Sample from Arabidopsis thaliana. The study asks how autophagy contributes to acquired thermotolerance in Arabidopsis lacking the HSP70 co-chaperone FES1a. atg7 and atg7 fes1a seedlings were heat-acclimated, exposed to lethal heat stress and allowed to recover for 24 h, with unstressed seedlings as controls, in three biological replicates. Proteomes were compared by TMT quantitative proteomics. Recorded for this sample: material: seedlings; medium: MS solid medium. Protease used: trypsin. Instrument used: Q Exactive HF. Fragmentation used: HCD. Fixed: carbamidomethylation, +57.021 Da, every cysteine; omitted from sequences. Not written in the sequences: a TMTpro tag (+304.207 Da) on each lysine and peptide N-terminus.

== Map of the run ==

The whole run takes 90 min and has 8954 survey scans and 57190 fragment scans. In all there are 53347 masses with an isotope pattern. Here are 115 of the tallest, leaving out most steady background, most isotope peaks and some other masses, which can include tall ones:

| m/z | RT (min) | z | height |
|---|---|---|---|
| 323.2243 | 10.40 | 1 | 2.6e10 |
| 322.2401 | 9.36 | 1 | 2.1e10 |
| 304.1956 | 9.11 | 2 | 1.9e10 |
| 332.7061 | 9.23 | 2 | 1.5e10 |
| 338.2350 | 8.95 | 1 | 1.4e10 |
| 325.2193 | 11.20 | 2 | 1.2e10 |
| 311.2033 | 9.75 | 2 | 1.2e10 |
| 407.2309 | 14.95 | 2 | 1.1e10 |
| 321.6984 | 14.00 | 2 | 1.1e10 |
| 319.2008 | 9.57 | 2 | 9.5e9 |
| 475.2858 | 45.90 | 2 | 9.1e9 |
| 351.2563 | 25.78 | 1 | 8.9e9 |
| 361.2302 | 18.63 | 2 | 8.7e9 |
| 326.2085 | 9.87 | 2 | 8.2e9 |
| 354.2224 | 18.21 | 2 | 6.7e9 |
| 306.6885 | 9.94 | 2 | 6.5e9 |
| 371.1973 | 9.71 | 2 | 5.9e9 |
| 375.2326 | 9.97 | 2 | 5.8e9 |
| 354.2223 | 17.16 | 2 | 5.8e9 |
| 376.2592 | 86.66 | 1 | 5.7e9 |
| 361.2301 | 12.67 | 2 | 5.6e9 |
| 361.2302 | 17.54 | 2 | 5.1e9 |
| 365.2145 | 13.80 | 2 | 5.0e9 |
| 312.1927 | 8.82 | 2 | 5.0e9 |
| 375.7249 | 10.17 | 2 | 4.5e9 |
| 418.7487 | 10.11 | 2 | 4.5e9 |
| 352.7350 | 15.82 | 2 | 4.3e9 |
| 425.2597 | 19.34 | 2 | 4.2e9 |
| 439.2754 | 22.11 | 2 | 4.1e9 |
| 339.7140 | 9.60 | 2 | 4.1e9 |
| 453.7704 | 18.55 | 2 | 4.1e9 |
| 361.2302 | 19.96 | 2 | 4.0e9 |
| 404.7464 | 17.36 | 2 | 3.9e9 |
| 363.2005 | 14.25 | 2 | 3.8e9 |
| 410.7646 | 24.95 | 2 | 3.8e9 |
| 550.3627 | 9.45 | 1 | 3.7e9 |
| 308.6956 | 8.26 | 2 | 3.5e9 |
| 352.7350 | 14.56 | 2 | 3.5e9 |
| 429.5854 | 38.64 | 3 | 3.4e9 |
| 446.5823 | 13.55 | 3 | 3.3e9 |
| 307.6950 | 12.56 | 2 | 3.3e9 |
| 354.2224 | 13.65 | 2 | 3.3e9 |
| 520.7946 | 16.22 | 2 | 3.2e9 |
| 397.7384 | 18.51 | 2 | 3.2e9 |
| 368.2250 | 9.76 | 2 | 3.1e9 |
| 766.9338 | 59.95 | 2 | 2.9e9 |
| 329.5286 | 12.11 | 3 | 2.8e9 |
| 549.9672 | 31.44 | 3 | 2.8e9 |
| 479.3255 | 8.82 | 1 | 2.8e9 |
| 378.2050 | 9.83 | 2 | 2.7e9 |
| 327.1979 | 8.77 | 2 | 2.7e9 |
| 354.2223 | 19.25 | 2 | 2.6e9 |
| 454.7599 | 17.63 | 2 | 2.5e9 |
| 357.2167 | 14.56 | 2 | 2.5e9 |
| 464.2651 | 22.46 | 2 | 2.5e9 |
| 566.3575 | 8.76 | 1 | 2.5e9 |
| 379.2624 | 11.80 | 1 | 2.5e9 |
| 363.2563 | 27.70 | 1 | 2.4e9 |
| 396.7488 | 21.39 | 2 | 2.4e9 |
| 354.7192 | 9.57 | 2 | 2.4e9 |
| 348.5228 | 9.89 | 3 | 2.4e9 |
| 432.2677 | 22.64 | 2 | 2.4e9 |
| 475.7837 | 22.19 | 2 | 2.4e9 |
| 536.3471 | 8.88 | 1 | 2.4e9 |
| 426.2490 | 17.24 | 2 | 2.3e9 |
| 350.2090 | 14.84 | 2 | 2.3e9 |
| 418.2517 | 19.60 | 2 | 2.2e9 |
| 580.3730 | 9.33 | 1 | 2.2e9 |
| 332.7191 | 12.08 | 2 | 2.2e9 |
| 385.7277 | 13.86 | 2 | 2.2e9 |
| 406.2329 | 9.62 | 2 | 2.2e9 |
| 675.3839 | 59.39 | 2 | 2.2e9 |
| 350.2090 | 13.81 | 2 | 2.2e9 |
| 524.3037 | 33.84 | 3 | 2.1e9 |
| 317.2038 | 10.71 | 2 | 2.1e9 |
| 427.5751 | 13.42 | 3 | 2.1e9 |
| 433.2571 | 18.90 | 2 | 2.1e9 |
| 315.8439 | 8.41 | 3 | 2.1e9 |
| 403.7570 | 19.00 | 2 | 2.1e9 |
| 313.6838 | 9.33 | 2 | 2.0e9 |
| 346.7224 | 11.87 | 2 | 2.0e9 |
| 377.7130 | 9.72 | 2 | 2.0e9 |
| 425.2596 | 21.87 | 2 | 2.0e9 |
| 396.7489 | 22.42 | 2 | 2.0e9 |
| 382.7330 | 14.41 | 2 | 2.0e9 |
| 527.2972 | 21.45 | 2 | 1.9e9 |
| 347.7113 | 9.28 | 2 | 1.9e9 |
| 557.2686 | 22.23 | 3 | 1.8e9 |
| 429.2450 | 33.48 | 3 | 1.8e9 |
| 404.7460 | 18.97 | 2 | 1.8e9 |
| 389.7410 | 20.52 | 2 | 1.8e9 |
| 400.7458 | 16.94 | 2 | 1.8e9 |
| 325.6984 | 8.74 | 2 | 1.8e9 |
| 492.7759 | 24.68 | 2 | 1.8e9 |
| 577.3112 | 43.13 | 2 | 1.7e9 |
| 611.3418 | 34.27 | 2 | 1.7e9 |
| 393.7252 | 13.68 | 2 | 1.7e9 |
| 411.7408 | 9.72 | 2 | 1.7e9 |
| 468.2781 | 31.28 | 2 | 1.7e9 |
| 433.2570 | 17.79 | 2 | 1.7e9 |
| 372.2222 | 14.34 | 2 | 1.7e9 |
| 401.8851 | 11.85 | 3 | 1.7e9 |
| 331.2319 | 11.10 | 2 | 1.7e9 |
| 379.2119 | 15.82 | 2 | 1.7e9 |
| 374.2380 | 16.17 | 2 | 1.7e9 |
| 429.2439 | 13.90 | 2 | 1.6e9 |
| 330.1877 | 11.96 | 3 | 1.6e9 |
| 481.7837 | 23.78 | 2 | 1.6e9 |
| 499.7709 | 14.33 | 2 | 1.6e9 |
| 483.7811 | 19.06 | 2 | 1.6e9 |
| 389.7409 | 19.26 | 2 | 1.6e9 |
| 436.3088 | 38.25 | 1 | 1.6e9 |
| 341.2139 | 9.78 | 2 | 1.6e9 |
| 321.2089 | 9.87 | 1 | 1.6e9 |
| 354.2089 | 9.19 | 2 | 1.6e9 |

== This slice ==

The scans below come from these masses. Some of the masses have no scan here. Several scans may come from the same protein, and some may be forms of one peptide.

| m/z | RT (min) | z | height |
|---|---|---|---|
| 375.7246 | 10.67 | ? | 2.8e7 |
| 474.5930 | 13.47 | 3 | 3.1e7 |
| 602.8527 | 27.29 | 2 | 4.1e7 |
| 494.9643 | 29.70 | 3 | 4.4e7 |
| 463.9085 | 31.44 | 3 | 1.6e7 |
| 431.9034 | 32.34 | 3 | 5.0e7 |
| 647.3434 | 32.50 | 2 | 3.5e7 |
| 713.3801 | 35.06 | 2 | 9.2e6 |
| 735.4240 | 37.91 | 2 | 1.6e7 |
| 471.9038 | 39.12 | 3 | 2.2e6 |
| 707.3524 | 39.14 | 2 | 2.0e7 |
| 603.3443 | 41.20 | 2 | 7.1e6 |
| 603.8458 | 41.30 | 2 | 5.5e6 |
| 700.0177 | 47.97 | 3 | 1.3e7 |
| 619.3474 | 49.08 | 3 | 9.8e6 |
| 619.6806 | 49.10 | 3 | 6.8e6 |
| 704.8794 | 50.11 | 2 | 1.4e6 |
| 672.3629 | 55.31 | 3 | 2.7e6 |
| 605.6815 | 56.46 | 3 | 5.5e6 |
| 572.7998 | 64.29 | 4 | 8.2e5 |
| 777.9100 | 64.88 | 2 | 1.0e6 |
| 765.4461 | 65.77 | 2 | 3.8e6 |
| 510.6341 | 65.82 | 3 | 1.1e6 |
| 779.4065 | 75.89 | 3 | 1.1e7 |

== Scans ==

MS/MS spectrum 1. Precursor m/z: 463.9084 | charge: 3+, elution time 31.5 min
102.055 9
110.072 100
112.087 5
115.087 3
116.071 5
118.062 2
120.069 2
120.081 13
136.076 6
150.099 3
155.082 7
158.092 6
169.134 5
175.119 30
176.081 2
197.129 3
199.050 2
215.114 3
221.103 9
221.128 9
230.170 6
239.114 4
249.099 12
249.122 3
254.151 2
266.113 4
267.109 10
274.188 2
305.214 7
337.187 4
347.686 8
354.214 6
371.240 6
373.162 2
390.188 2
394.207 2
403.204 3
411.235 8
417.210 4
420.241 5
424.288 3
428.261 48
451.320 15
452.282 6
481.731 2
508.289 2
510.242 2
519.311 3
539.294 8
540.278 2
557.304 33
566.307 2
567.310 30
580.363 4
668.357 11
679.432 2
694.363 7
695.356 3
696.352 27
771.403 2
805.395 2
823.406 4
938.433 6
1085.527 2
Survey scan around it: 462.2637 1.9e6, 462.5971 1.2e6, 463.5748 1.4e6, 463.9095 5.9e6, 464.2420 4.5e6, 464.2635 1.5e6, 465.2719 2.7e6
Interpretation: FDEHEGPVR
Chance of being right: 99%
Fragment annotation:
m/z 102.055: immonium E
m/z 110.072: immonium H
m/z 112.087: immonium R-17
m/z 120.081: immonium F
m/z 155.082: int(GP)
m/z 158.092: y1-17
m/z 169.134: int(PV-28)
m/z 175.119: y1
m/z 197.129: int(PV)
m/z 239.114: int(EH-28)
m/z 249.099: int(EH-18)
m/z 254.151: int(GPV)
m/z 267.109: int(EH)
m/z 274.188: y2
m/z 305.214: cleaved tag
m/z 347.686: y6(2+)
m/z 354.214: y3-17
m/z 371.240: y3
m/z 403.204: y7-18(2+)
m/z 411.235: y4-17
m/z 417.210: b4(2+)
m/z 424.288: a1
m/z 428.261: y4
m/z 452.282: b1
m/z 481.731: b5(2+)
m/z 510.242: b6(2+)
m/z 539.294: y5-18
m/z 540.278: y5-17
m/z 557.304: y5
m/z 567.310: b2
m/z 668.357: a3
m/z 694.363: y6
m/z 695.356: precursor(2+)
m/z 696.352: b3
m/z 805.395: y7-18
m/z 823.406: y7
m/z 938.433: y8

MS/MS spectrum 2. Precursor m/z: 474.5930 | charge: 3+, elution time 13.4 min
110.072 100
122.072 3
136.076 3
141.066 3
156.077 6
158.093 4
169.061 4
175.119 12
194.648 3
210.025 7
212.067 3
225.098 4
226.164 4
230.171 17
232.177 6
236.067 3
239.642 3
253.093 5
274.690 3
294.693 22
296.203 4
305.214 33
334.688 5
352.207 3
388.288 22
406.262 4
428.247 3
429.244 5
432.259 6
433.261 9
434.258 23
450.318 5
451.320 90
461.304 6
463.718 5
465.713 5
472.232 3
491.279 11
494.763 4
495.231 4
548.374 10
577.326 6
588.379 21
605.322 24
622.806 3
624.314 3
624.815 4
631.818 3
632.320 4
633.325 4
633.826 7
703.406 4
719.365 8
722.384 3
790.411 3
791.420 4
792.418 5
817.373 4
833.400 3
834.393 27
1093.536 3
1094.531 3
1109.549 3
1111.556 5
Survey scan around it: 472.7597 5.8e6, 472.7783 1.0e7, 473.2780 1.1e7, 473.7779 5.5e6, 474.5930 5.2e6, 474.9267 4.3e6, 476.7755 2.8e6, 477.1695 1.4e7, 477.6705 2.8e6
Interpretation: EGNNDHK
Chance of being right: 99%
Fragment annotation:
m/z 110.072: immonium H
m/z 225.098: int(DH-28)
m/z 226.164: y1(2+)
m/z 253.093: int(DH)
m/z 294.693: y2(2+)
m/z 305.214: cleaved tag
m/z 352.207: y3(2+)
m/z 406.262: a1
m/z 434.258: b1
m/z 451.320: y1
m/z 491.279: b2
m/z 494.763: y6(2+)
m/z 577.326: a3
m/z 588.379: y2
m/z 605.322: b3
m/z 703.406: y3
m/z 719.365: b4
m/z 817.373: b5-17
m/z 834.393: b5

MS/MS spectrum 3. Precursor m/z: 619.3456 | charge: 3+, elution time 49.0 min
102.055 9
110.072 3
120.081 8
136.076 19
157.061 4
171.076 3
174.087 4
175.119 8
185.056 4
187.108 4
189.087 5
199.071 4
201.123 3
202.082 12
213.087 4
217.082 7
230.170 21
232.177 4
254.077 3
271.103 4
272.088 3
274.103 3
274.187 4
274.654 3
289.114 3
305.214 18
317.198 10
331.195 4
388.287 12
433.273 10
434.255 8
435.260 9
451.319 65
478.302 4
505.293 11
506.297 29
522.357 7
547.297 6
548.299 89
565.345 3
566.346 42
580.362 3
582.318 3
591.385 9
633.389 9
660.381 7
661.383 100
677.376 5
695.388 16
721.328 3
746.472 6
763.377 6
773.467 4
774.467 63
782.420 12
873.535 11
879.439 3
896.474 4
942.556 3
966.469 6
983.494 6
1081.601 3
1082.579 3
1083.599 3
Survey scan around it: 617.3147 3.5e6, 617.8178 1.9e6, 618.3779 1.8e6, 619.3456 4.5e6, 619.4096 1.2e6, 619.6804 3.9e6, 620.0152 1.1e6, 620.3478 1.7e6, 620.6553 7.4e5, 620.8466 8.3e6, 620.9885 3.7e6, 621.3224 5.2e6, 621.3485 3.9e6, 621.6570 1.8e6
Interpretation: QDIIVSNSEDK
Chance of being right: 99%
Fragment annotation:
m/z 102.055: immonium E
m/z 174.087: int(SN-28)
m/z 187.108: int(VS)
m/z 189.087: int(SE-28)
m/z 199.071: int(SE-18)
m/z 202.082: int(SN)
m/z 217.082: int(SE)
m/z 271.103: int(SNS-18)
m/z 289.114: int(SNS)
m/z 305.214: cleaved tag
m/z 433.273: b1
m/z 451.319: y1
m/z 548.299: b2
m/z 566.346: y2
m/z 633.389: a3
m/z 661.383: b3
m/z 677.376: y3-18
m/z 695.388: y3
m/z 746.472: a4
m/z 774.467: b4
m/z 782.420: y4
m/z 873.535: b5
m/z 879.439: y5-17
m/z 942.556: b6-18
m/z 966.469: y6-17
m/z 983.494: y6

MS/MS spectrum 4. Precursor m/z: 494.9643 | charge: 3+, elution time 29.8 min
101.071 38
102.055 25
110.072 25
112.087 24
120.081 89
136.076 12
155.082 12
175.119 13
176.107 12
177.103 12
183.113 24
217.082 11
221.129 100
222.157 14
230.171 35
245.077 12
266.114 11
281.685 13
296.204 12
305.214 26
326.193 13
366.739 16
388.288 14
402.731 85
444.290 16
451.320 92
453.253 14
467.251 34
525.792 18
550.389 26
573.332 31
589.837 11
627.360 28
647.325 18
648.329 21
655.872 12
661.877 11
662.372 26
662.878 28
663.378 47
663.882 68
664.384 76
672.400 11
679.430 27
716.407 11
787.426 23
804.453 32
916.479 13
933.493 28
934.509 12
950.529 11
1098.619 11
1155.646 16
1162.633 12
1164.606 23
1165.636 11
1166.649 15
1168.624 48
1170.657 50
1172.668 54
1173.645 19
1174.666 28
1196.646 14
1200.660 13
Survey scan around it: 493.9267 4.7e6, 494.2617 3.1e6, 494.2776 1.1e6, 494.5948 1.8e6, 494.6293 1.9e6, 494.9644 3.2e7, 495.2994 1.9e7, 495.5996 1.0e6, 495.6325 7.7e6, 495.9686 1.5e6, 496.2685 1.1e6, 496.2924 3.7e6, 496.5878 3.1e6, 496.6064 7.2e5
Interpretation: REVDEVK
Chance of being right: 90%
Fragment annotation:
m/z 102.055: immonium E
m/z 112.087: immonium R-17
m/z 305.214: cleaved tag
m/z 402.731: b4(2+)
m/z 451.320: y1
m/z 467.251: b5(2+)
m/z 550.389: y2
m/z 573.332: b2-17
m/z 672.400: b3-17
m/z 679.430: y3
m/z 787.426: b4-17
m/z 804.453: b4
m/z 933.493: b5

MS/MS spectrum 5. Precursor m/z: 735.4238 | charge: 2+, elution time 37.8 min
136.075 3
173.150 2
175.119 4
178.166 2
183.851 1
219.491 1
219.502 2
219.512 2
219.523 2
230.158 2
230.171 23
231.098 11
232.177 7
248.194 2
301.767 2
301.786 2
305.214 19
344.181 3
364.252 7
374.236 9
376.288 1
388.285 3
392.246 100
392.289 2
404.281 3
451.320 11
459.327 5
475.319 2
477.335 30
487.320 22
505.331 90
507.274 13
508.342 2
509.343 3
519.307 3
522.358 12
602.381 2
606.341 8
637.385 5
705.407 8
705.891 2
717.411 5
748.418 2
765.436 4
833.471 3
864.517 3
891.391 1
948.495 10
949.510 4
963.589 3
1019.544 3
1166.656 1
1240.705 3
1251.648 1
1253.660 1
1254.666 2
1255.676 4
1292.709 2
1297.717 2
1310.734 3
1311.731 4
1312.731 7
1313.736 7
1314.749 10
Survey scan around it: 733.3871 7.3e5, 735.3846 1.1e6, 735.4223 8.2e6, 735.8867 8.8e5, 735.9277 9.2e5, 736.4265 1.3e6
Interpretation: SDVVQDAK
Chance of being right: 99%
Fragment annotation:
m/z 305.214: cleaved tag
m/z 364.252: a1
m/z 392.246: b1
m/z 451.320: y1
m/z 505.331: y2-17
m/z 507.274: b2
m/z 522.358: y2
m/z 606.341: b3
m/z 637.385: y3
m/z 705.407: b4
m/z 748.418: y4-17
m/z 765.436: y4
m/z 833.471: b5
m/z 864.517: y5
m/z 948.495: b6
m/z 963.589: y6
m/z 1019.544: b7

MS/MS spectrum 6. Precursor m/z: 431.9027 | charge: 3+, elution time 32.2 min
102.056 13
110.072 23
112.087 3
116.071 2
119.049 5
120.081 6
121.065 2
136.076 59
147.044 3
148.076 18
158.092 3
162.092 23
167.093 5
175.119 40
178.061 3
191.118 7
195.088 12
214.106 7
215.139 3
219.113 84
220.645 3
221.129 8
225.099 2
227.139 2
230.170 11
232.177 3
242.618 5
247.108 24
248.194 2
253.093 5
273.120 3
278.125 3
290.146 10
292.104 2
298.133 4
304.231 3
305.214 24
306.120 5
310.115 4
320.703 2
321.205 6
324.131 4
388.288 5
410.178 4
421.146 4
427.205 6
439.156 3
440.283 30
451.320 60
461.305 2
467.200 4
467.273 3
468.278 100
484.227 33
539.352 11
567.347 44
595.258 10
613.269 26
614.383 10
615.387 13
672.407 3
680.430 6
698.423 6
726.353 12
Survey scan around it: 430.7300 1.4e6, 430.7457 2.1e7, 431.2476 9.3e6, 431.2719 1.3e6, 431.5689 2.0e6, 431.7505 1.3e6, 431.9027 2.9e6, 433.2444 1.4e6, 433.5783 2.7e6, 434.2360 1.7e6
Interpretation: YVLEGHDR with an M+1 precursor
Chance of being right: 99%
Fragment annotation:
m/z 102.056: immonium E
m/z 110.072: immonium H
m/z 112.087: immonium R-17
m/z 136.076: immonium Y
m/z 158.092: y1-17
m/z 167.093: int(GH-28)
m/z 175.119: y1
m/z 195.088: int(GH)
m/z 214.106: y3(2+)
m/z 225.099: int(HD-28)
m/z 242.618: y4(2+)
m/z 253.093: int(HD)
m/z 273.120: y2-17
m/z 290.146: y2
m/z 298.133: y5-18(2+)
m/z 305.214: cleaved tag
m/z 306.120: int(EGH-18)
m/z 310.115: int(GHD)
m/z 324.131: int(EGH)
m/z 410.178: y3-17
m/z 427.205: y3
m/z 439.156: int(EGHD)
m/z 440.283: a1
m/z 467.200: y4-17
m/z 468.278: b1
m/z 484.227: y4
m/z 539.352: a2
m/z 567.347: b2
m/z 595.258: y5-18
m/z 613.269: y5
m/z 680.430: b3
m/z 726.353: y6

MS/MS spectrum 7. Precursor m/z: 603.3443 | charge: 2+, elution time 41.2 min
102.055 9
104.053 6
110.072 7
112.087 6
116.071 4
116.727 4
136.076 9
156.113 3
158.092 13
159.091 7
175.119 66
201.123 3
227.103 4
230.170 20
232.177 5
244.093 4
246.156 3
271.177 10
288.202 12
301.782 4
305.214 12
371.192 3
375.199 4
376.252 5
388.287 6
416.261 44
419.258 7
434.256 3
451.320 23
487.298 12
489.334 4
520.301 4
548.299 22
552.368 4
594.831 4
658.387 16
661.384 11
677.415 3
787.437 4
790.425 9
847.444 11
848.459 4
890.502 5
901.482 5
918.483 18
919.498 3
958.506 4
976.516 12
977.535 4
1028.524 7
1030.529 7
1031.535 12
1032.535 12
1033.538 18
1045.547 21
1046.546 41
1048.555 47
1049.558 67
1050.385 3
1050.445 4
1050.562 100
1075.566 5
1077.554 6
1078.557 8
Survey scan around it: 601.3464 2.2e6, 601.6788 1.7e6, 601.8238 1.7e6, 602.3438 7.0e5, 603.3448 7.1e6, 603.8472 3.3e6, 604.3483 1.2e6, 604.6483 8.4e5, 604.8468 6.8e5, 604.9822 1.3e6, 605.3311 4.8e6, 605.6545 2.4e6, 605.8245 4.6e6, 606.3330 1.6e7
Interpretation: NEIEGAIR
Chance of being right: 99%
Fragment annotation:
m/z 102.055: immonium E
m/z 112.087: immonium R-17
m/z 158.092: y1-17
m/z 175.119: y1
m/z 271.177: y2-17
m/z 288.202: y2
m/z 305.214: cleaved tag
m/z 371.192: int(IEGA)
m/z 416.261: y4
m/z 419.258: b1
m/z 520.301: a2
m/z 548.299: b2
m/z 594.831: precursor-17(2+)
m/z 658.387: y6
m/z 661.384: b3
m/z 787.437: y7
m/z 790.425: b4
m/z 847.444: b5
m/z 918.483: b6

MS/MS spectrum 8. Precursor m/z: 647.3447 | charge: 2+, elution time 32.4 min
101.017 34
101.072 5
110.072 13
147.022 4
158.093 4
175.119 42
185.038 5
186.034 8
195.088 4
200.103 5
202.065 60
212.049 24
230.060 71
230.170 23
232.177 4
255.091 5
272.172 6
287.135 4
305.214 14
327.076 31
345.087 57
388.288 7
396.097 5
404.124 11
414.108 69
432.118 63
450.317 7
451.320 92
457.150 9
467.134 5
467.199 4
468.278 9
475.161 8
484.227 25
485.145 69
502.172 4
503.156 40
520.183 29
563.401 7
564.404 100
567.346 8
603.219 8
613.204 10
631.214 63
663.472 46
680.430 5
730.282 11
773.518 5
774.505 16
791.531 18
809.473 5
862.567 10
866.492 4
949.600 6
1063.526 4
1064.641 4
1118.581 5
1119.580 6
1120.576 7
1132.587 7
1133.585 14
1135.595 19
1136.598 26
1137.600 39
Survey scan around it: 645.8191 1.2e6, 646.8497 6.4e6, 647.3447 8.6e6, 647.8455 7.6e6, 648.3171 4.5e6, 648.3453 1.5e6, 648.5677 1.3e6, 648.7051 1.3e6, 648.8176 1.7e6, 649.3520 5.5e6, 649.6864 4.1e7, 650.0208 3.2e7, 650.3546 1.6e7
Interpretation: YVLEGHDR with an M+1 precursor
Chance of being right: 75%
Fragment annotation:
m/z 110.072: immonium H
m/z 158.093: y1-17
m/z 175.119: y1
m/z 305.214: cleaved tag
m/z 467.199: y4-17
m/z 468.278: b1
m/z 484.227: y4
m/z 567.346: b2
m/z 680.430: b3
m/z 809.473: b4
m/z 866.492: b5
m/z 1118.581: b7
m/z 1119.580: b7 13C
m/z 1120.576: b7 13C2

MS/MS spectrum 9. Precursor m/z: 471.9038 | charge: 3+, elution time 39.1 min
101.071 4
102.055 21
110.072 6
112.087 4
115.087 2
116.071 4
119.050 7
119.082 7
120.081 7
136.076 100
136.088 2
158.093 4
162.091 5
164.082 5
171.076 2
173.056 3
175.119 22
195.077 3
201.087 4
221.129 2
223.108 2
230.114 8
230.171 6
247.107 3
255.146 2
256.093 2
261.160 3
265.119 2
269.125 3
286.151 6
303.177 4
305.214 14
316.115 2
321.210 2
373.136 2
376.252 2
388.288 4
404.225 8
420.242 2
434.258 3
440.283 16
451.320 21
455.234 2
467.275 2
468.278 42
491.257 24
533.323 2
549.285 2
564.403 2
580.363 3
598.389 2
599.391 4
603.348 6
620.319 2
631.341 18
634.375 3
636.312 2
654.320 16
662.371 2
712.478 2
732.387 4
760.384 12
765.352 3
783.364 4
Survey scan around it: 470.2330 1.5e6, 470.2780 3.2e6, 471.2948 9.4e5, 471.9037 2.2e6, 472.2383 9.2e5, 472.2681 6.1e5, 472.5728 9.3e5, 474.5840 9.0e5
Interpretation: YYEYSTQR
Chance of being right: 99%
Fragment annotation:
m/z 101.071: immonium Q
m/z 102.055: immonium E
m/z 112.087: immonium R-17
m/z 136.076: immonium Y
m/z 158.093: y1-17
m/z 175.119: y1
m/z 230.114: int(TQ)
m/z 286.151: y2-17
m/z 303.177: y2
m/z 305.214: cleaved tag
m/z 404.225: y3
m/z 440.283: a1
m/z 468.278: b1
m/z 491.257: y4
m/z 603.348: a2
m/z 631.341: b2
m/z 636.312: y5-18
m/z 654.320: y5
m/z 732.387: a3
m/z 760.384: b3
m/z 765.352: y6-18
m/z 783.364: y6

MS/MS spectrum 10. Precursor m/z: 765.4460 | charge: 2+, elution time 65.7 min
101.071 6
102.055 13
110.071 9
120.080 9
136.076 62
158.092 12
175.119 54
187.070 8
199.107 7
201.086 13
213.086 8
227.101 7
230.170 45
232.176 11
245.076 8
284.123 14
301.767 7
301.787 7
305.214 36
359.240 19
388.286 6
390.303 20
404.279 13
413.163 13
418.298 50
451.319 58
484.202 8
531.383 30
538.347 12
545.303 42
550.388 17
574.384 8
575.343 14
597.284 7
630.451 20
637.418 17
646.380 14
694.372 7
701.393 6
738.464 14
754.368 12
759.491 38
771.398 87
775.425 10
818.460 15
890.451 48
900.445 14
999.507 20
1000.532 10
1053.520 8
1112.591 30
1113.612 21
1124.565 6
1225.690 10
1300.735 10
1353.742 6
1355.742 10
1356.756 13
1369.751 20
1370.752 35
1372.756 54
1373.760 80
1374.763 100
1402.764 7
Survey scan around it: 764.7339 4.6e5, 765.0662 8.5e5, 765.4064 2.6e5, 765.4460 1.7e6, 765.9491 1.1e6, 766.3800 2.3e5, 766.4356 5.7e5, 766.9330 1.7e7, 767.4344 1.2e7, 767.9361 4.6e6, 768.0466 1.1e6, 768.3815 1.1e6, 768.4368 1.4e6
Interpretation: LLVEPEGEAIR
Chance of being right: 99%
Fragment annotation:
m/z 102.055: immonium E
m/z 158.092: y1-17
m/z 175.119: y1
m/z 284.123: int(PEG)
m/z 305.214: cleaved tag
m/z 359.240: y3
m/z 390.303: a1
m/z 413.163: int(EPEG)
m/z 418.298: b1
m/z 484.202: int(PEGEA)
m/z 531.383: b2
m/z 545.303: y5
m/z 597.284: int(PEGEAI)
m/z 630.451: b3
m/z 754.368: y7-17
m/z 759.491: b4
m/z 771.398: y7
m/z 900.445: y8
m/z 999.507: y9
m/z 1112.591: y10

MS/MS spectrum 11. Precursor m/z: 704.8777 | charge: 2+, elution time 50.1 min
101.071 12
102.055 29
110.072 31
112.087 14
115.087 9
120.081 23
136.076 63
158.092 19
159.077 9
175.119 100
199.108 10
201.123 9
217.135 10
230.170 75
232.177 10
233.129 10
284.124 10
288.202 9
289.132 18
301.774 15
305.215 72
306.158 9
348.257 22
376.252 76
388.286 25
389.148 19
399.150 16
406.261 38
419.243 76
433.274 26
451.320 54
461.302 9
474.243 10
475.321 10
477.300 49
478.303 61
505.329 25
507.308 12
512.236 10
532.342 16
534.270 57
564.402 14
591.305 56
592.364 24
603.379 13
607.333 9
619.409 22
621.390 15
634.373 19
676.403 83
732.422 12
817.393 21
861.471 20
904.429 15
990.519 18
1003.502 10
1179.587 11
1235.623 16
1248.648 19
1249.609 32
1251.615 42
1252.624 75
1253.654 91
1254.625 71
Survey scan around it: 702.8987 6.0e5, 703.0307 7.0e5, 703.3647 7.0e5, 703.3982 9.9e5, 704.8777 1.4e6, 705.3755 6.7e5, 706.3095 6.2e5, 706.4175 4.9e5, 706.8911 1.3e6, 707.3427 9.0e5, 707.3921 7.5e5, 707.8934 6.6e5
Interpretation: TVSPADDIMR
Chance of being right: 99%
Fragment annotation:
m/z 112.087: immonium R-17
m/z 158.092: y1-17
m/z 175.119: y1
m/z 284.124: int(PAD)
m/z 289.132: y2-17
m/z 305.215: cleaved tag
m/z 306.158: y2
m/z 399.150: int(PADD)
m/z 406.261: b1
m/z 419.243: y3
m/z 505.329: b2
m/z 512.236: int(PADDI)
m/z 534.270: y4
m/z 592.364: b3
m/z 817.393: y7
m/z 904.429: y8
m/z 990.519: b7
m/z 1003.502: y9

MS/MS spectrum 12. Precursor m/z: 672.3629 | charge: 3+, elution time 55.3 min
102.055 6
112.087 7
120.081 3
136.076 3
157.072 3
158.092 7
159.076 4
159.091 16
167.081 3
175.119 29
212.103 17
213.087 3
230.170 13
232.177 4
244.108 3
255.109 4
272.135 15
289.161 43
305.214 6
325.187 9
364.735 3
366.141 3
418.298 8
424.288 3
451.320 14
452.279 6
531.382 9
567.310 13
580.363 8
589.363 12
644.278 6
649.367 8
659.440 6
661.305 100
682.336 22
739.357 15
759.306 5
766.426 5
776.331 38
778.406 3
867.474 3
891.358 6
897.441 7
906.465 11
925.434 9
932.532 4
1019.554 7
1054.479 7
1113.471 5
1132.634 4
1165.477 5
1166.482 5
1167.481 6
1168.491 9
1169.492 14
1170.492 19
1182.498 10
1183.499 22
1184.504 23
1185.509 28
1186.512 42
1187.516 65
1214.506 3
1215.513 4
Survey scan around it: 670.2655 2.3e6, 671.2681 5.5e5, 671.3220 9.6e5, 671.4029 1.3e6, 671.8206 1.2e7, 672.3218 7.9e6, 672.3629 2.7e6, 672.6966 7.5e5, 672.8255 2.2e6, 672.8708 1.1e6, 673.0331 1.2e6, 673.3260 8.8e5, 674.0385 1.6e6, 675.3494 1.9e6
Interpretation: LLQSADSETGEEK
Chance of being right: 90%
Fragment annotation:
m/z 102.055: immonium E
m/z 305.214: cleaved tag
m/z 418.298: b1
m/z 451.320: y1
m/z 531.382: b2
m/z 580.363: y2
m/z 659.440: b3
m/z 766.426: y4
m/z 867.474: y5
m/z 932.532: b6
Likely also present: FDDGWENR (2+, m/z 671.82): y1 175.119, y2 289.161, b2 567.310, y5 661.305, b3 682.336, b4 739.357, y6 776.331, y7 891.358, b5 925.434, b6 1054.479

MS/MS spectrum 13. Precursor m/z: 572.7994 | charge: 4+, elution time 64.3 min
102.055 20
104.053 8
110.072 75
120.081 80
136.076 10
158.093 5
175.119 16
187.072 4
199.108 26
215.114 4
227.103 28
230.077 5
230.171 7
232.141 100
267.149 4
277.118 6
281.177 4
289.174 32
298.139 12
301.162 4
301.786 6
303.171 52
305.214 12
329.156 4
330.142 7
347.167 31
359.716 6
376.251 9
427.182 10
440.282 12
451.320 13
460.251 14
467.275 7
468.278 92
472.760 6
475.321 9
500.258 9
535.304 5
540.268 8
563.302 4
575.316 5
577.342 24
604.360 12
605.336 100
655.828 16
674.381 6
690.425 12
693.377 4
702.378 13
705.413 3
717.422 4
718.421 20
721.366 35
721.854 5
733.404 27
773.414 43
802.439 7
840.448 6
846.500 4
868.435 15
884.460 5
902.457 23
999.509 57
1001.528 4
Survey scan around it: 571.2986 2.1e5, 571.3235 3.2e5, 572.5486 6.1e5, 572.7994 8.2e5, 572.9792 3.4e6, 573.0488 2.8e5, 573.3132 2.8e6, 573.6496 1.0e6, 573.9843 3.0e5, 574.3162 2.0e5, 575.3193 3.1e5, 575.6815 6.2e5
Interpretation: AVEELMGESDDAKER with an M+1 precursor
Chance of being right: 50%
Other contenders: AVEELM[Oxidation]GDSNDAKER (prob. 15%)
Different peptides fit this precursor.
Fragment annotation, assuming the first:
m/z 102.055: immonium E
m/z 104.053: immonium M
m/z 158.093: y1-17
m/z 175.119: y1
m/z 305.214: cleaved tag
m/z 376.251: b1
m/z 475.321: b2
m/z 604.360: b3
m/z 655.828: y9(2+)
m/z 705.413: a4
m/z 733.404: b4

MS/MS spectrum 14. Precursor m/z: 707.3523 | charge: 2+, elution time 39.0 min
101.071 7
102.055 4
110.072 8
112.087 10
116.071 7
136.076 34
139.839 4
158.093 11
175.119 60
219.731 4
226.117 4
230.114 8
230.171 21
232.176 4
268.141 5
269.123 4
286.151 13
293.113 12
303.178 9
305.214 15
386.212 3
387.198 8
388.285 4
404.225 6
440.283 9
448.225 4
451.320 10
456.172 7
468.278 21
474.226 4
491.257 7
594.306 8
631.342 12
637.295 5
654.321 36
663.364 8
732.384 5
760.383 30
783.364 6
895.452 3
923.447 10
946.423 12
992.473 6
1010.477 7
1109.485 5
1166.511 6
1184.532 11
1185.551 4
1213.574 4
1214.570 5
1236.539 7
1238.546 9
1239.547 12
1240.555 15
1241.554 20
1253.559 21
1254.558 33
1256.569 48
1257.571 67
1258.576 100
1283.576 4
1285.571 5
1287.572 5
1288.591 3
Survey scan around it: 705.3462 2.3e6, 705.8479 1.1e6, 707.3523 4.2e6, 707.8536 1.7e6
The same neutral mass as scan 9, at another charge and at about the same time. Recurring here: that scan's b2, b3, y1, y2, y3, y4, y5 and y6.
Interpretation: YYEYSTQR
Chance of being right: 99%
Fragment annotation:
m/z 101.071: immonium Q
m/z 102.055: immonium E
m/z 112.087: immonium R-17
m/z 136.076: immonium Y
m/z 158.093: y1-17
m/z 175.119: y1
m/z 286.151: y2-17
m/z 303.178: y2
m/z 305.214: cleaved tag
m/z 386.212: y3-18
m/z 387.198: y3-17
m/z 404.225: y3
m/z 440.283: a1
m/z 468.278: b1
m/z 474.226: y4-17
m/z 491.257: y4
m/z 631.342: b2
m/z 637.295: y5-17
m/z 654.321: y5
m/z 732.384: a3
m/z 760.383: b3
m/z 783.364: y6
m/z 895.452: a4
m/z 923.447: b4
m/z 946.423: y7
m/z 992.473: b5-18
m/z 1010.477: b5

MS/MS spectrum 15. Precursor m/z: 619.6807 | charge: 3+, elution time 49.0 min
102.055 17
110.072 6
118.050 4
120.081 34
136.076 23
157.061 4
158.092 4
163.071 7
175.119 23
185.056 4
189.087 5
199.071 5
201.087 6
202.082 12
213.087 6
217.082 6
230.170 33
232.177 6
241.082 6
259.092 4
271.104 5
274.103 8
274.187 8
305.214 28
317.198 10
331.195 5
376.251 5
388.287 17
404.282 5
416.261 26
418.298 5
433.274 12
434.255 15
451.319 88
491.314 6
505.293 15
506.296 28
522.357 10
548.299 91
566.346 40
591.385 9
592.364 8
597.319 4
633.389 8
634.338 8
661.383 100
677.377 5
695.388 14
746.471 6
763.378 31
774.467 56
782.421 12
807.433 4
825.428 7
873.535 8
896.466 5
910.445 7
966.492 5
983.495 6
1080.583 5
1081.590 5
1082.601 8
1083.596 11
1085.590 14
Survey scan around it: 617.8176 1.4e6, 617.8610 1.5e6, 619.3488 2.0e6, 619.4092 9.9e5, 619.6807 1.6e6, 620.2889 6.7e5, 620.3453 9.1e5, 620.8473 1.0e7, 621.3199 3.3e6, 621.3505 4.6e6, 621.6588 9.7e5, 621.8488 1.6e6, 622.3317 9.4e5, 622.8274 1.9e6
Interpretation: QDIIVSNSEDK with an M+1 precursor
Chance of being right: 99%
Fragment annotation:
m/z 102.055: immonium E
m/z 189.087: int(SE-28)
m/z 199.071: int(SE-18)
m/z 202.082: int(SN)
m/z 217.082: int(SE)
m/z 305.214: cleaved tag
m/z 433.274: b1
m/z 451.319: y1
m/z 548.299: b2
m/z 566.346: y2
m/z 633.389: a3
m/z 661.383: b3
m/z 677.377: y3-18
m/z 695.388: y3
m/z 746.471: a4
m/z 774.467: b4
m/z 782.421: y4
m/z 873.535: b5
m/z 896.466: y5
m/z 983.495: y6

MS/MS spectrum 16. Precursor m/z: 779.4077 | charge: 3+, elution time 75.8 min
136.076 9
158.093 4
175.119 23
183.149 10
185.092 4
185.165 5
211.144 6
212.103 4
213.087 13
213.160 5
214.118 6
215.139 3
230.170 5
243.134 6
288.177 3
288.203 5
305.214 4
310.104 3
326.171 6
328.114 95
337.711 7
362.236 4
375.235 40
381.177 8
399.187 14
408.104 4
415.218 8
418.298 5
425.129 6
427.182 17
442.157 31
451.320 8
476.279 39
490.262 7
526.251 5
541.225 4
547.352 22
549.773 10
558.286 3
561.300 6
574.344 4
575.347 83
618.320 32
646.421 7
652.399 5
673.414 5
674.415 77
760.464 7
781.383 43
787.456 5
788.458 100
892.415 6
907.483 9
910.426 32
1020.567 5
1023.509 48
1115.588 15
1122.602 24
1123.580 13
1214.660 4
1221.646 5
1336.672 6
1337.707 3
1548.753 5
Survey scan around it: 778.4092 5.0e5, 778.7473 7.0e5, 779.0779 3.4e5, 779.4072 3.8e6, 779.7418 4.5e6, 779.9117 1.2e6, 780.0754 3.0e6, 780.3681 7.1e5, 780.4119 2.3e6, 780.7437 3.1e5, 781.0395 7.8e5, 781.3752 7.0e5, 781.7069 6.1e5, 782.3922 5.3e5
Interpretation: GNVVNPDDVVLEYGADSLR
Chance of being right: 99%
Fragment annotation:
m/z 136.076: immonium Y
m/z 158.093: y1-17
m/z 175.119: y1
m/z 185.092: int(PD-28)
m/z 185.165: int(VL-28)
m/z 212.103: int(NP)
m/z 213.087: int(PD)
m/z 213.160: int(VL)
m/z 214.118: int(NV)
m/z 215.139: int(LE-28)
m/z 243.134: int(LE)
m/z 288.203: y2
m/z 305.214: cleaved tag
m/z 328.114: int(PDD)
m/z 362.236: b1
m/z 375.235: y3
m/z 427.182: int(PDDV)
m/z 442.157: int(NPDD)
m/z 476.279: b2
m/z 490.262: y4
m/z 526.251: int(PDDVV)
m/z 547.352: a3
m/z 561.300: y5
m/z 575.347: b3
m/z 618.320: y6
m/z 646.421: a4
m/z 674.415: b4
m/z 760.464: a5
m/z 781.383: y7
m/z 788.458: b5
m/z 892.415: y8-18
m/z 910.426: y8
m/z 1023.509: y9
m/z 1221.646: y11
m/z 1336.672: y12
m/z 1548.753: y14

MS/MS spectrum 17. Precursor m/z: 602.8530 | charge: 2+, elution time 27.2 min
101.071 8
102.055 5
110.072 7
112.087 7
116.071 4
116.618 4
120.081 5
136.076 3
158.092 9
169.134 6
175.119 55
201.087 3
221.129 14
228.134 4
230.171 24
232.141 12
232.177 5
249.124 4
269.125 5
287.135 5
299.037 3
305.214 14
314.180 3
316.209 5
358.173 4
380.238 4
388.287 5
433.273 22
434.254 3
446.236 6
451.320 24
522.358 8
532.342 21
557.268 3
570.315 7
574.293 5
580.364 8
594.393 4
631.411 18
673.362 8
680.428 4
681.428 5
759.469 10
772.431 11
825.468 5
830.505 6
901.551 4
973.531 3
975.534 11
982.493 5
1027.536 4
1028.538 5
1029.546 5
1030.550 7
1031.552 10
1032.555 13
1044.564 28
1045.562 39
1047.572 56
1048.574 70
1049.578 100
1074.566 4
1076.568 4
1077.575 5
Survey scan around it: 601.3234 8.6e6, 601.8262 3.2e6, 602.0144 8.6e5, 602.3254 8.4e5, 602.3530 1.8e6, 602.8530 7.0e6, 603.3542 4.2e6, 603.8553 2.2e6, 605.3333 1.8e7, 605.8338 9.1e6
Interpretation: QVVQAAER
Chance of being right: 99%
Fragment annotation:
m/z 101.071: immonium Q
m/z 102.055: immonium E
m/z 112.087: immonium R-17
m/z 158.092: y1-17
m/z 175.119: y1
m/z 287.135: y2-17
m/z 305.214: cleaved tag
m/z 358.173: y3-17
m/z 433.273: b1
m/z 446.236: y4
m/z 532.342: b2
m/z 557.268: y5-17
m/z 574.293: y5
m/z 631.411: b3
m/z 673.362: y6
m/z 759.469: b4
m/z 772.431: y7
m/z 830.505: b5
m/z 901.551: b6

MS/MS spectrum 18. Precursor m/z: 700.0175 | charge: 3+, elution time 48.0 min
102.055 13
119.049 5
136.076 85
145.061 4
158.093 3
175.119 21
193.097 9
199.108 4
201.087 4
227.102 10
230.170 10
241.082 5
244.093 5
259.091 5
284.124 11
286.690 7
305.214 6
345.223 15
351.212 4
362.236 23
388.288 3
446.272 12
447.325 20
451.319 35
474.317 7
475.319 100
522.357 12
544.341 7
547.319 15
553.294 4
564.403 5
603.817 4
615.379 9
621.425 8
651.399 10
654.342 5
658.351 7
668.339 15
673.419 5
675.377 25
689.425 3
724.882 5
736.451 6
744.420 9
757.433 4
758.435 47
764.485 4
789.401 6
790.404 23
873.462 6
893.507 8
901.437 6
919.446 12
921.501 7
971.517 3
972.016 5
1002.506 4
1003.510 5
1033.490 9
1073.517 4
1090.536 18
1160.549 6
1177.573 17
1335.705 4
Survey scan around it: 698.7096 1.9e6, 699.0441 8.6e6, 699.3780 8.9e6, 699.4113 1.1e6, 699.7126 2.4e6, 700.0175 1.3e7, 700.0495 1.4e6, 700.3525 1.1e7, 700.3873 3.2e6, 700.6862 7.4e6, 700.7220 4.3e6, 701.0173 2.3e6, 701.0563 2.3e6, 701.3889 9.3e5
Interpretation: GLPEGYSGNEDQTTGIR
Chance of being right: 99%
Fragment annotation:
m/z 102.055: immonium E
m/z 136.076: immonium Y
m/z 145.061: int(SG)
m/z 158.093: y1-17
m/z 175.119: y1
m/z 199.108: int(PE-28)
m/z 227.102: int(PE)
m/z 244.093: int(NE)
m/z 284.124: int(PEG)
m/z 305.214: cleaved tag
m/z 345.223: y3
m/z 362.236: b1
m/z 446.272: y4
m/z 447.325: a2
m/z 475.319: b2
m/z 547.319: y5
m/z 658.351: y6-17
m/z 675.377: y6
m/z 758.435: b5
m/z 790.404: y7
m/z 893.507: a6
m/z 901.437: y8-18
m/z 919.446: y8
m/z 921.501: b6
m/z 1033.490: y9

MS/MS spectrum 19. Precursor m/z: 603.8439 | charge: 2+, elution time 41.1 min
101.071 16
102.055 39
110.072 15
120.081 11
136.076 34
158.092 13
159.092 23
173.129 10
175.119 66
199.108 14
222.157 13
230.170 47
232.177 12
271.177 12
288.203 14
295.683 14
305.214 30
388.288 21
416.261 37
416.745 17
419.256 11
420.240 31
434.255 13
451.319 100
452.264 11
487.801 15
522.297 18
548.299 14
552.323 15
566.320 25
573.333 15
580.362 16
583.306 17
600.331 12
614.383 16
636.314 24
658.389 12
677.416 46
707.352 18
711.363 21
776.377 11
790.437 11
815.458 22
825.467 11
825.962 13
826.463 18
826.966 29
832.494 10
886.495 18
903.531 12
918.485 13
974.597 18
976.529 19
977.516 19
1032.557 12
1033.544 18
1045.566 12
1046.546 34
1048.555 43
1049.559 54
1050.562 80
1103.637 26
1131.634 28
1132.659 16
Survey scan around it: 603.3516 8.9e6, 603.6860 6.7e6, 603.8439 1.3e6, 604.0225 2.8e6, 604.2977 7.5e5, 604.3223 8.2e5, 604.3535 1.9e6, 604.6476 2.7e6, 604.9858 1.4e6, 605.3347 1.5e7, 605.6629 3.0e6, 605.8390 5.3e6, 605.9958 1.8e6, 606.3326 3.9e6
Interpretation: NEIEGAIR with an M+1 precursor
Chance of being right: 80%
Fragment annotation:
m/z 102.055: immonium E
m/z 158.092: y1-17
m/z 175.119: y1
m/z 271.177: y2-17
m/z 288.203: y2
m/z 305.214: cleaved tag
m/z 416.261: y4
m/z 419.256: b1
m/z 548.299: b2
m/z 658.389: y6
m/z 918.485: b6

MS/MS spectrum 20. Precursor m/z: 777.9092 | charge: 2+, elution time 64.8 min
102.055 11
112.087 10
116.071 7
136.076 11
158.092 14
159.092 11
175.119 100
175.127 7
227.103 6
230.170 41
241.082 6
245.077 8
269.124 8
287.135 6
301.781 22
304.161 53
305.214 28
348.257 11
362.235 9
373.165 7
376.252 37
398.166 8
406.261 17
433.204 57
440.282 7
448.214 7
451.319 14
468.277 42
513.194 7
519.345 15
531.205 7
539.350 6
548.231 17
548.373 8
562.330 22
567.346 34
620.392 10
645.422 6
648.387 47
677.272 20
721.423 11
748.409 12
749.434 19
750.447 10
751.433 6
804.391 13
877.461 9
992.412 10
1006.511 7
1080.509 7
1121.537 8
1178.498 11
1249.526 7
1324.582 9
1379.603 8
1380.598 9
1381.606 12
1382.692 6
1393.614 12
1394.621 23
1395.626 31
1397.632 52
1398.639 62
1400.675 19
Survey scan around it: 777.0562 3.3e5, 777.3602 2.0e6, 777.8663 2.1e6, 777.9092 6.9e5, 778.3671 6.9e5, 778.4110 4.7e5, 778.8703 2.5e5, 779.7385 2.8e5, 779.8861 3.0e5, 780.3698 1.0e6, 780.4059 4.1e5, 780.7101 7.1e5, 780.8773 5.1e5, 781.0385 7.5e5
Interpretation: GIFEGGLESADR
Chance of being right: 90%
Fragment annotation:
m/z 102.055: immonium E
m/z 112.087: immonium R-17
m/z 158.092: y1-17
m/z 175.119: y1
m/z 305.214: cleaved tag
m/z 362.235: b1
m/z 448.214: y4
m/z 751.433: b4
m/z 804.391: y8
m/z 1080.509: y10

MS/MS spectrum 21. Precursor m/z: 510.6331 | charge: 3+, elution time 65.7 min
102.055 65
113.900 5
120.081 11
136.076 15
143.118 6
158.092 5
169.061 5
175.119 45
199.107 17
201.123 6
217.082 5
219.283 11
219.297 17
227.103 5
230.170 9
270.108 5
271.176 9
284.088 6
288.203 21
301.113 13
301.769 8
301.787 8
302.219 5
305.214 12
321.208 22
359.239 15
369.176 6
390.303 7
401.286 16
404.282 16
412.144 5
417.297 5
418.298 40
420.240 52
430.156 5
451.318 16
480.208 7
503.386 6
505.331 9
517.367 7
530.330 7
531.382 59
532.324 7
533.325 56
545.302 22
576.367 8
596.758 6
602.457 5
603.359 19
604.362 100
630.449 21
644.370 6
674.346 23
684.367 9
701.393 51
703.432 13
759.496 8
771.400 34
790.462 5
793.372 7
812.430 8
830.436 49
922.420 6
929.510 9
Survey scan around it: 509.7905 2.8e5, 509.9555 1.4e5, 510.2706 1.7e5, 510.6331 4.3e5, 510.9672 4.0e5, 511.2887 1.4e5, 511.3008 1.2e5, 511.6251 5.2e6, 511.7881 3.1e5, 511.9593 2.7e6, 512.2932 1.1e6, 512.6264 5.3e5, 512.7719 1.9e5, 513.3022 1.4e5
Same neutral mass as scan 10, in a different charge state and at about the same time. The peaks in common include that scan's b1, b2, b3, b4, y1, y3, y5 and y7.
Interpretation: LLVEPEGEAIR
Chance of being right: 99%
Fragment annotation:
m/z 102.055: immonium E
m/z 158.092: y1-17
m/z 175.119: y1
m/z 271.176: y2-17
m/z 288.203: y2
m/z 305.214: cleaved tag
m/z 359.239: y3
m/z 390.303: a1
m/z 418.298: b1
m/z 503.386: a2
m/z 531.382: b2
m/z 545.302: y5
m/z 602.457: a3
m/z 630.449: b3
m/z 674.346: y6
m/z 759.496: b4
m/z 771.400: y7
Likely also present: DLAVEGNEIIR (3+, m/z 511.62): y3 401.286, y4 530.330, b2 533.325, b3 604.362, y5 644.370, y6 701.393, b4 703.432, y7 830.436, y8 929.510

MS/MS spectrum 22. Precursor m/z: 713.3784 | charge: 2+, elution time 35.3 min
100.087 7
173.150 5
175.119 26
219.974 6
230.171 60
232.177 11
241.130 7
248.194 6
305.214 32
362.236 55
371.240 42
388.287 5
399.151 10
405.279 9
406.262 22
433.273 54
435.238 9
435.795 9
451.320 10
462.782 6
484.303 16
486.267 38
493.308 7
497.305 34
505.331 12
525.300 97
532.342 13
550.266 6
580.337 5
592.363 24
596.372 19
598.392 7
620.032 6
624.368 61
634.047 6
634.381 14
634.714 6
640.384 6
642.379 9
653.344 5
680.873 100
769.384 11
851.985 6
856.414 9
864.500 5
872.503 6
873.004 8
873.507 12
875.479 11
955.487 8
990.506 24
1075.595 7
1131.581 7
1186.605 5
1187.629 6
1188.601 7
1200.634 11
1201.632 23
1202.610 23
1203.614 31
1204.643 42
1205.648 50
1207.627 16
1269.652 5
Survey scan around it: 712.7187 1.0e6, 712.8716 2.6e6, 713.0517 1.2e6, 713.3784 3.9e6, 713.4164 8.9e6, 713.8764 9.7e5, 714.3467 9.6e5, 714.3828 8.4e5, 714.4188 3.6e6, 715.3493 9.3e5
Interpretation: TVSPADDIM[Oxidation]R with an M+1 precursor
Chance of being right: 70%
Fragment annotation:
m/z 175.119: y1
m/z 305.214: cleaved tag
m/z 371.240: y3-64
m/z 406.262: b1
m/z 435.238: y3
m/z 486.267: y4-64
m/z 505.331: b2
m/z 550.266: y4
m/z 592.363: b3
m/z 680.873: precursor-64(2+)
m/z 769.384: y7-64
m/z 856.414: y8-64
m/z 875.479: b6
m/z 955.487: y9-64
m/z 990.506: b7

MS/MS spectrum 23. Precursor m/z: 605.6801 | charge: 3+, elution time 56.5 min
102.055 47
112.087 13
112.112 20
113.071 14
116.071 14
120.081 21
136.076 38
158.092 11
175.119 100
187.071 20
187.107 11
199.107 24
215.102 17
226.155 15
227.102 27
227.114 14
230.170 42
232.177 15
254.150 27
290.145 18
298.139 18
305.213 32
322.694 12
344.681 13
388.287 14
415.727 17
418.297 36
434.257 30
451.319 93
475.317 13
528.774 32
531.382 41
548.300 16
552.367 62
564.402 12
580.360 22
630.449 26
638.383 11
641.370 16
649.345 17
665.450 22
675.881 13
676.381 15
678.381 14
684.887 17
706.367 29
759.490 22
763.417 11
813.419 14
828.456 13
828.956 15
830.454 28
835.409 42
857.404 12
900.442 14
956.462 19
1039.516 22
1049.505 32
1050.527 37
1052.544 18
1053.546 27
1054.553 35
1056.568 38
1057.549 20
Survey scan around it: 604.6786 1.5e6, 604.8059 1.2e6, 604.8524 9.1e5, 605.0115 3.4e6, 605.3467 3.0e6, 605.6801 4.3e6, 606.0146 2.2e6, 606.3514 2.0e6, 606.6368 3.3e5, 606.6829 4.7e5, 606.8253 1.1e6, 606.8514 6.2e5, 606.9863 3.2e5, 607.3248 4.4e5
Compared with scan 21, the neutral mass is about 285.14 Da heavier. Shared peaks include that scan's b1, b2, b3, b4 and y1. Moved by the same mass: scan 21's y5 to 830.454 (y7 here).
Interpretation: LLVEPEGEAIRER
Chance of being right: 90%
Fragment annotation:
m/z 102.055: immonium E
m/z 112.087: immonium R-17
m/z 158.092: y1-17
m/z 175.119: y1
m/z 305.213: cleaved tag
m/z 322.694: y5(2+)
m/z 415.727: y7(2+)
m/z 418.297: b1
m/z 528.774: y9(2+)
m/z 531.382: b2
m/z 630.449: b3
m/z 759.490: b4
m/z 813.419: y7-17
m/z 830.454: y7
m/z 1039.516: y9-17

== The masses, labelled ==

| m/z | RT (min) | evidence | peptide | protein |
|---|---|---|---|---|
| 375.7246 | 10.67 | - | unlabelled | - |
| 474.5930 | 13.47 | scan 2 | EGNNDHK | PEBP (Phosphatidylethanolamine-binding protein) family protein (Q9M042) |
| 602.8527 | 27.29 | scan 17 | QVVQAAER | At1g62020 |
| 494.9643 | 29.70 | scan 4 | REVDEVK | At1g62020 (or a close relative) |
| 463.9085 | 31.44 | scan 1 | FDEHEGPVR | At1g62020 (or a close relative) |
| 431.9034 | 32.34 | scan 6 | YVLEGHDR with an M+1 precursor | At1g62020 (or a close relative) |
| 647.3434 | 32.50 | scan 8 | YVLEGHDR with an M+1 precursor (uncertain) | At1g62020 (or a close relative), if the peptide is right |
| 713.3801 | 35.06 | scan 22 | TVSPADDIM[Oxidation]R with an M+1 precursor (uncertain) | At1g62020, if the peptide is right |
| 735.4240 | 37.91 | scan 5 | SDVVQDAK | At1g62020 (or a close relative) |
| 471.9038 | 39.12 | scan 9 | YYEYSTQR | At1g62020 |
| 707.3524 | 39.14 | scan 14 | YYEYSTQR | At1g62020 |
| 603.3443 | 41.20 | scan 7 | NEIEGAIR | UGT76C5 |
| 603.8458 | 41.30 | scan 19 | NEIEGAIR with an M+1 precursor (uncertain) | UGT76C5, if the peptide is right |
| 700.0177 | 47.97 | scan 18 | GLPEGYSGNEDQTTGIR | PEBP (Phosphatidylethanolamine-binding protein) family protein (Q9M042) |
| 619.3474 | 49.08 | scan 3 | QDIIVSNSEDK | At1g62020 (or a close relative) |
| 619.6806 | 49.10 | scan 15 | QDIIVSNSEDK with an M+1 precursor | At1g62020 (or a close relative) |
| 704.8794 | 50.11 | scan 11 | TVSPADDIMR | At1g62020 |
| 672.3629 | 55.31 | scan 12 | LLQSADSETGEEK | UGT76C5 (or a close relative) |
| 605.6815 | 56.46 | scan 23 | LLVEPEGEAIRER | UGT76C5 |
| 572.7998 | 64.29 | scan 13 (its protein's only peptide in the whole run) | AVEELMGESDDAKER with an M+1 precursor (uncertain) | UGT73C5 (or a close relative), if the peptide is right (rests on one peptide) |
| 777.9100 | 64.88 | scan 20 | GIFEGGLESADR | At1g62020 |
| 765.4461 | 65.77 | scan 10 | LLVEPEGEAIR | UGT76C5 |
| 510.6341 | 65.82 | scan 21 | LLVEPEGEAIR | UGT76C5 |
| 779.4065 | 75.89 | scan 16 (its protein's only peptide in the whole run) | GNVVNPDDVVLEYGADSLR | EMB2369 (rests on one peptide) |

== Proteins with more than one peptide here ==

- Scans 1, 3, 4, 5, 6, 9, 11, 14, 15, 17 and 20: 9 peptides of Coatomer subunit alpha-1 (At1g62020, Q94A40). These scans cover residues 47-55, 171-180, 198-205, 260-270, 342-349, 404-411, 816-827, 1041-1047 and 1135-1142 of its 1216 residues. 5 of the peptides could also come from a close relative. Scans 8 and 22 may belong here too.
- Scans 2 and 18: 2 peptides of PEBP (Phosphatidylethanolamine-binding protein) family protein (At5g01300, Q9M042). These scans cover residues 83-106 of its 162 residues.
- Scans 7, 10, 12, 21 and 23: 4 peptides of UDP-glycosyltransferase 76C5 (UGT76C5, Q9FI97). These scans cover residues 96-108, 402-409 and 411-423 of its 455 residues. 1 of the peptides could also come from a close relative. Scan 19 may belong here too.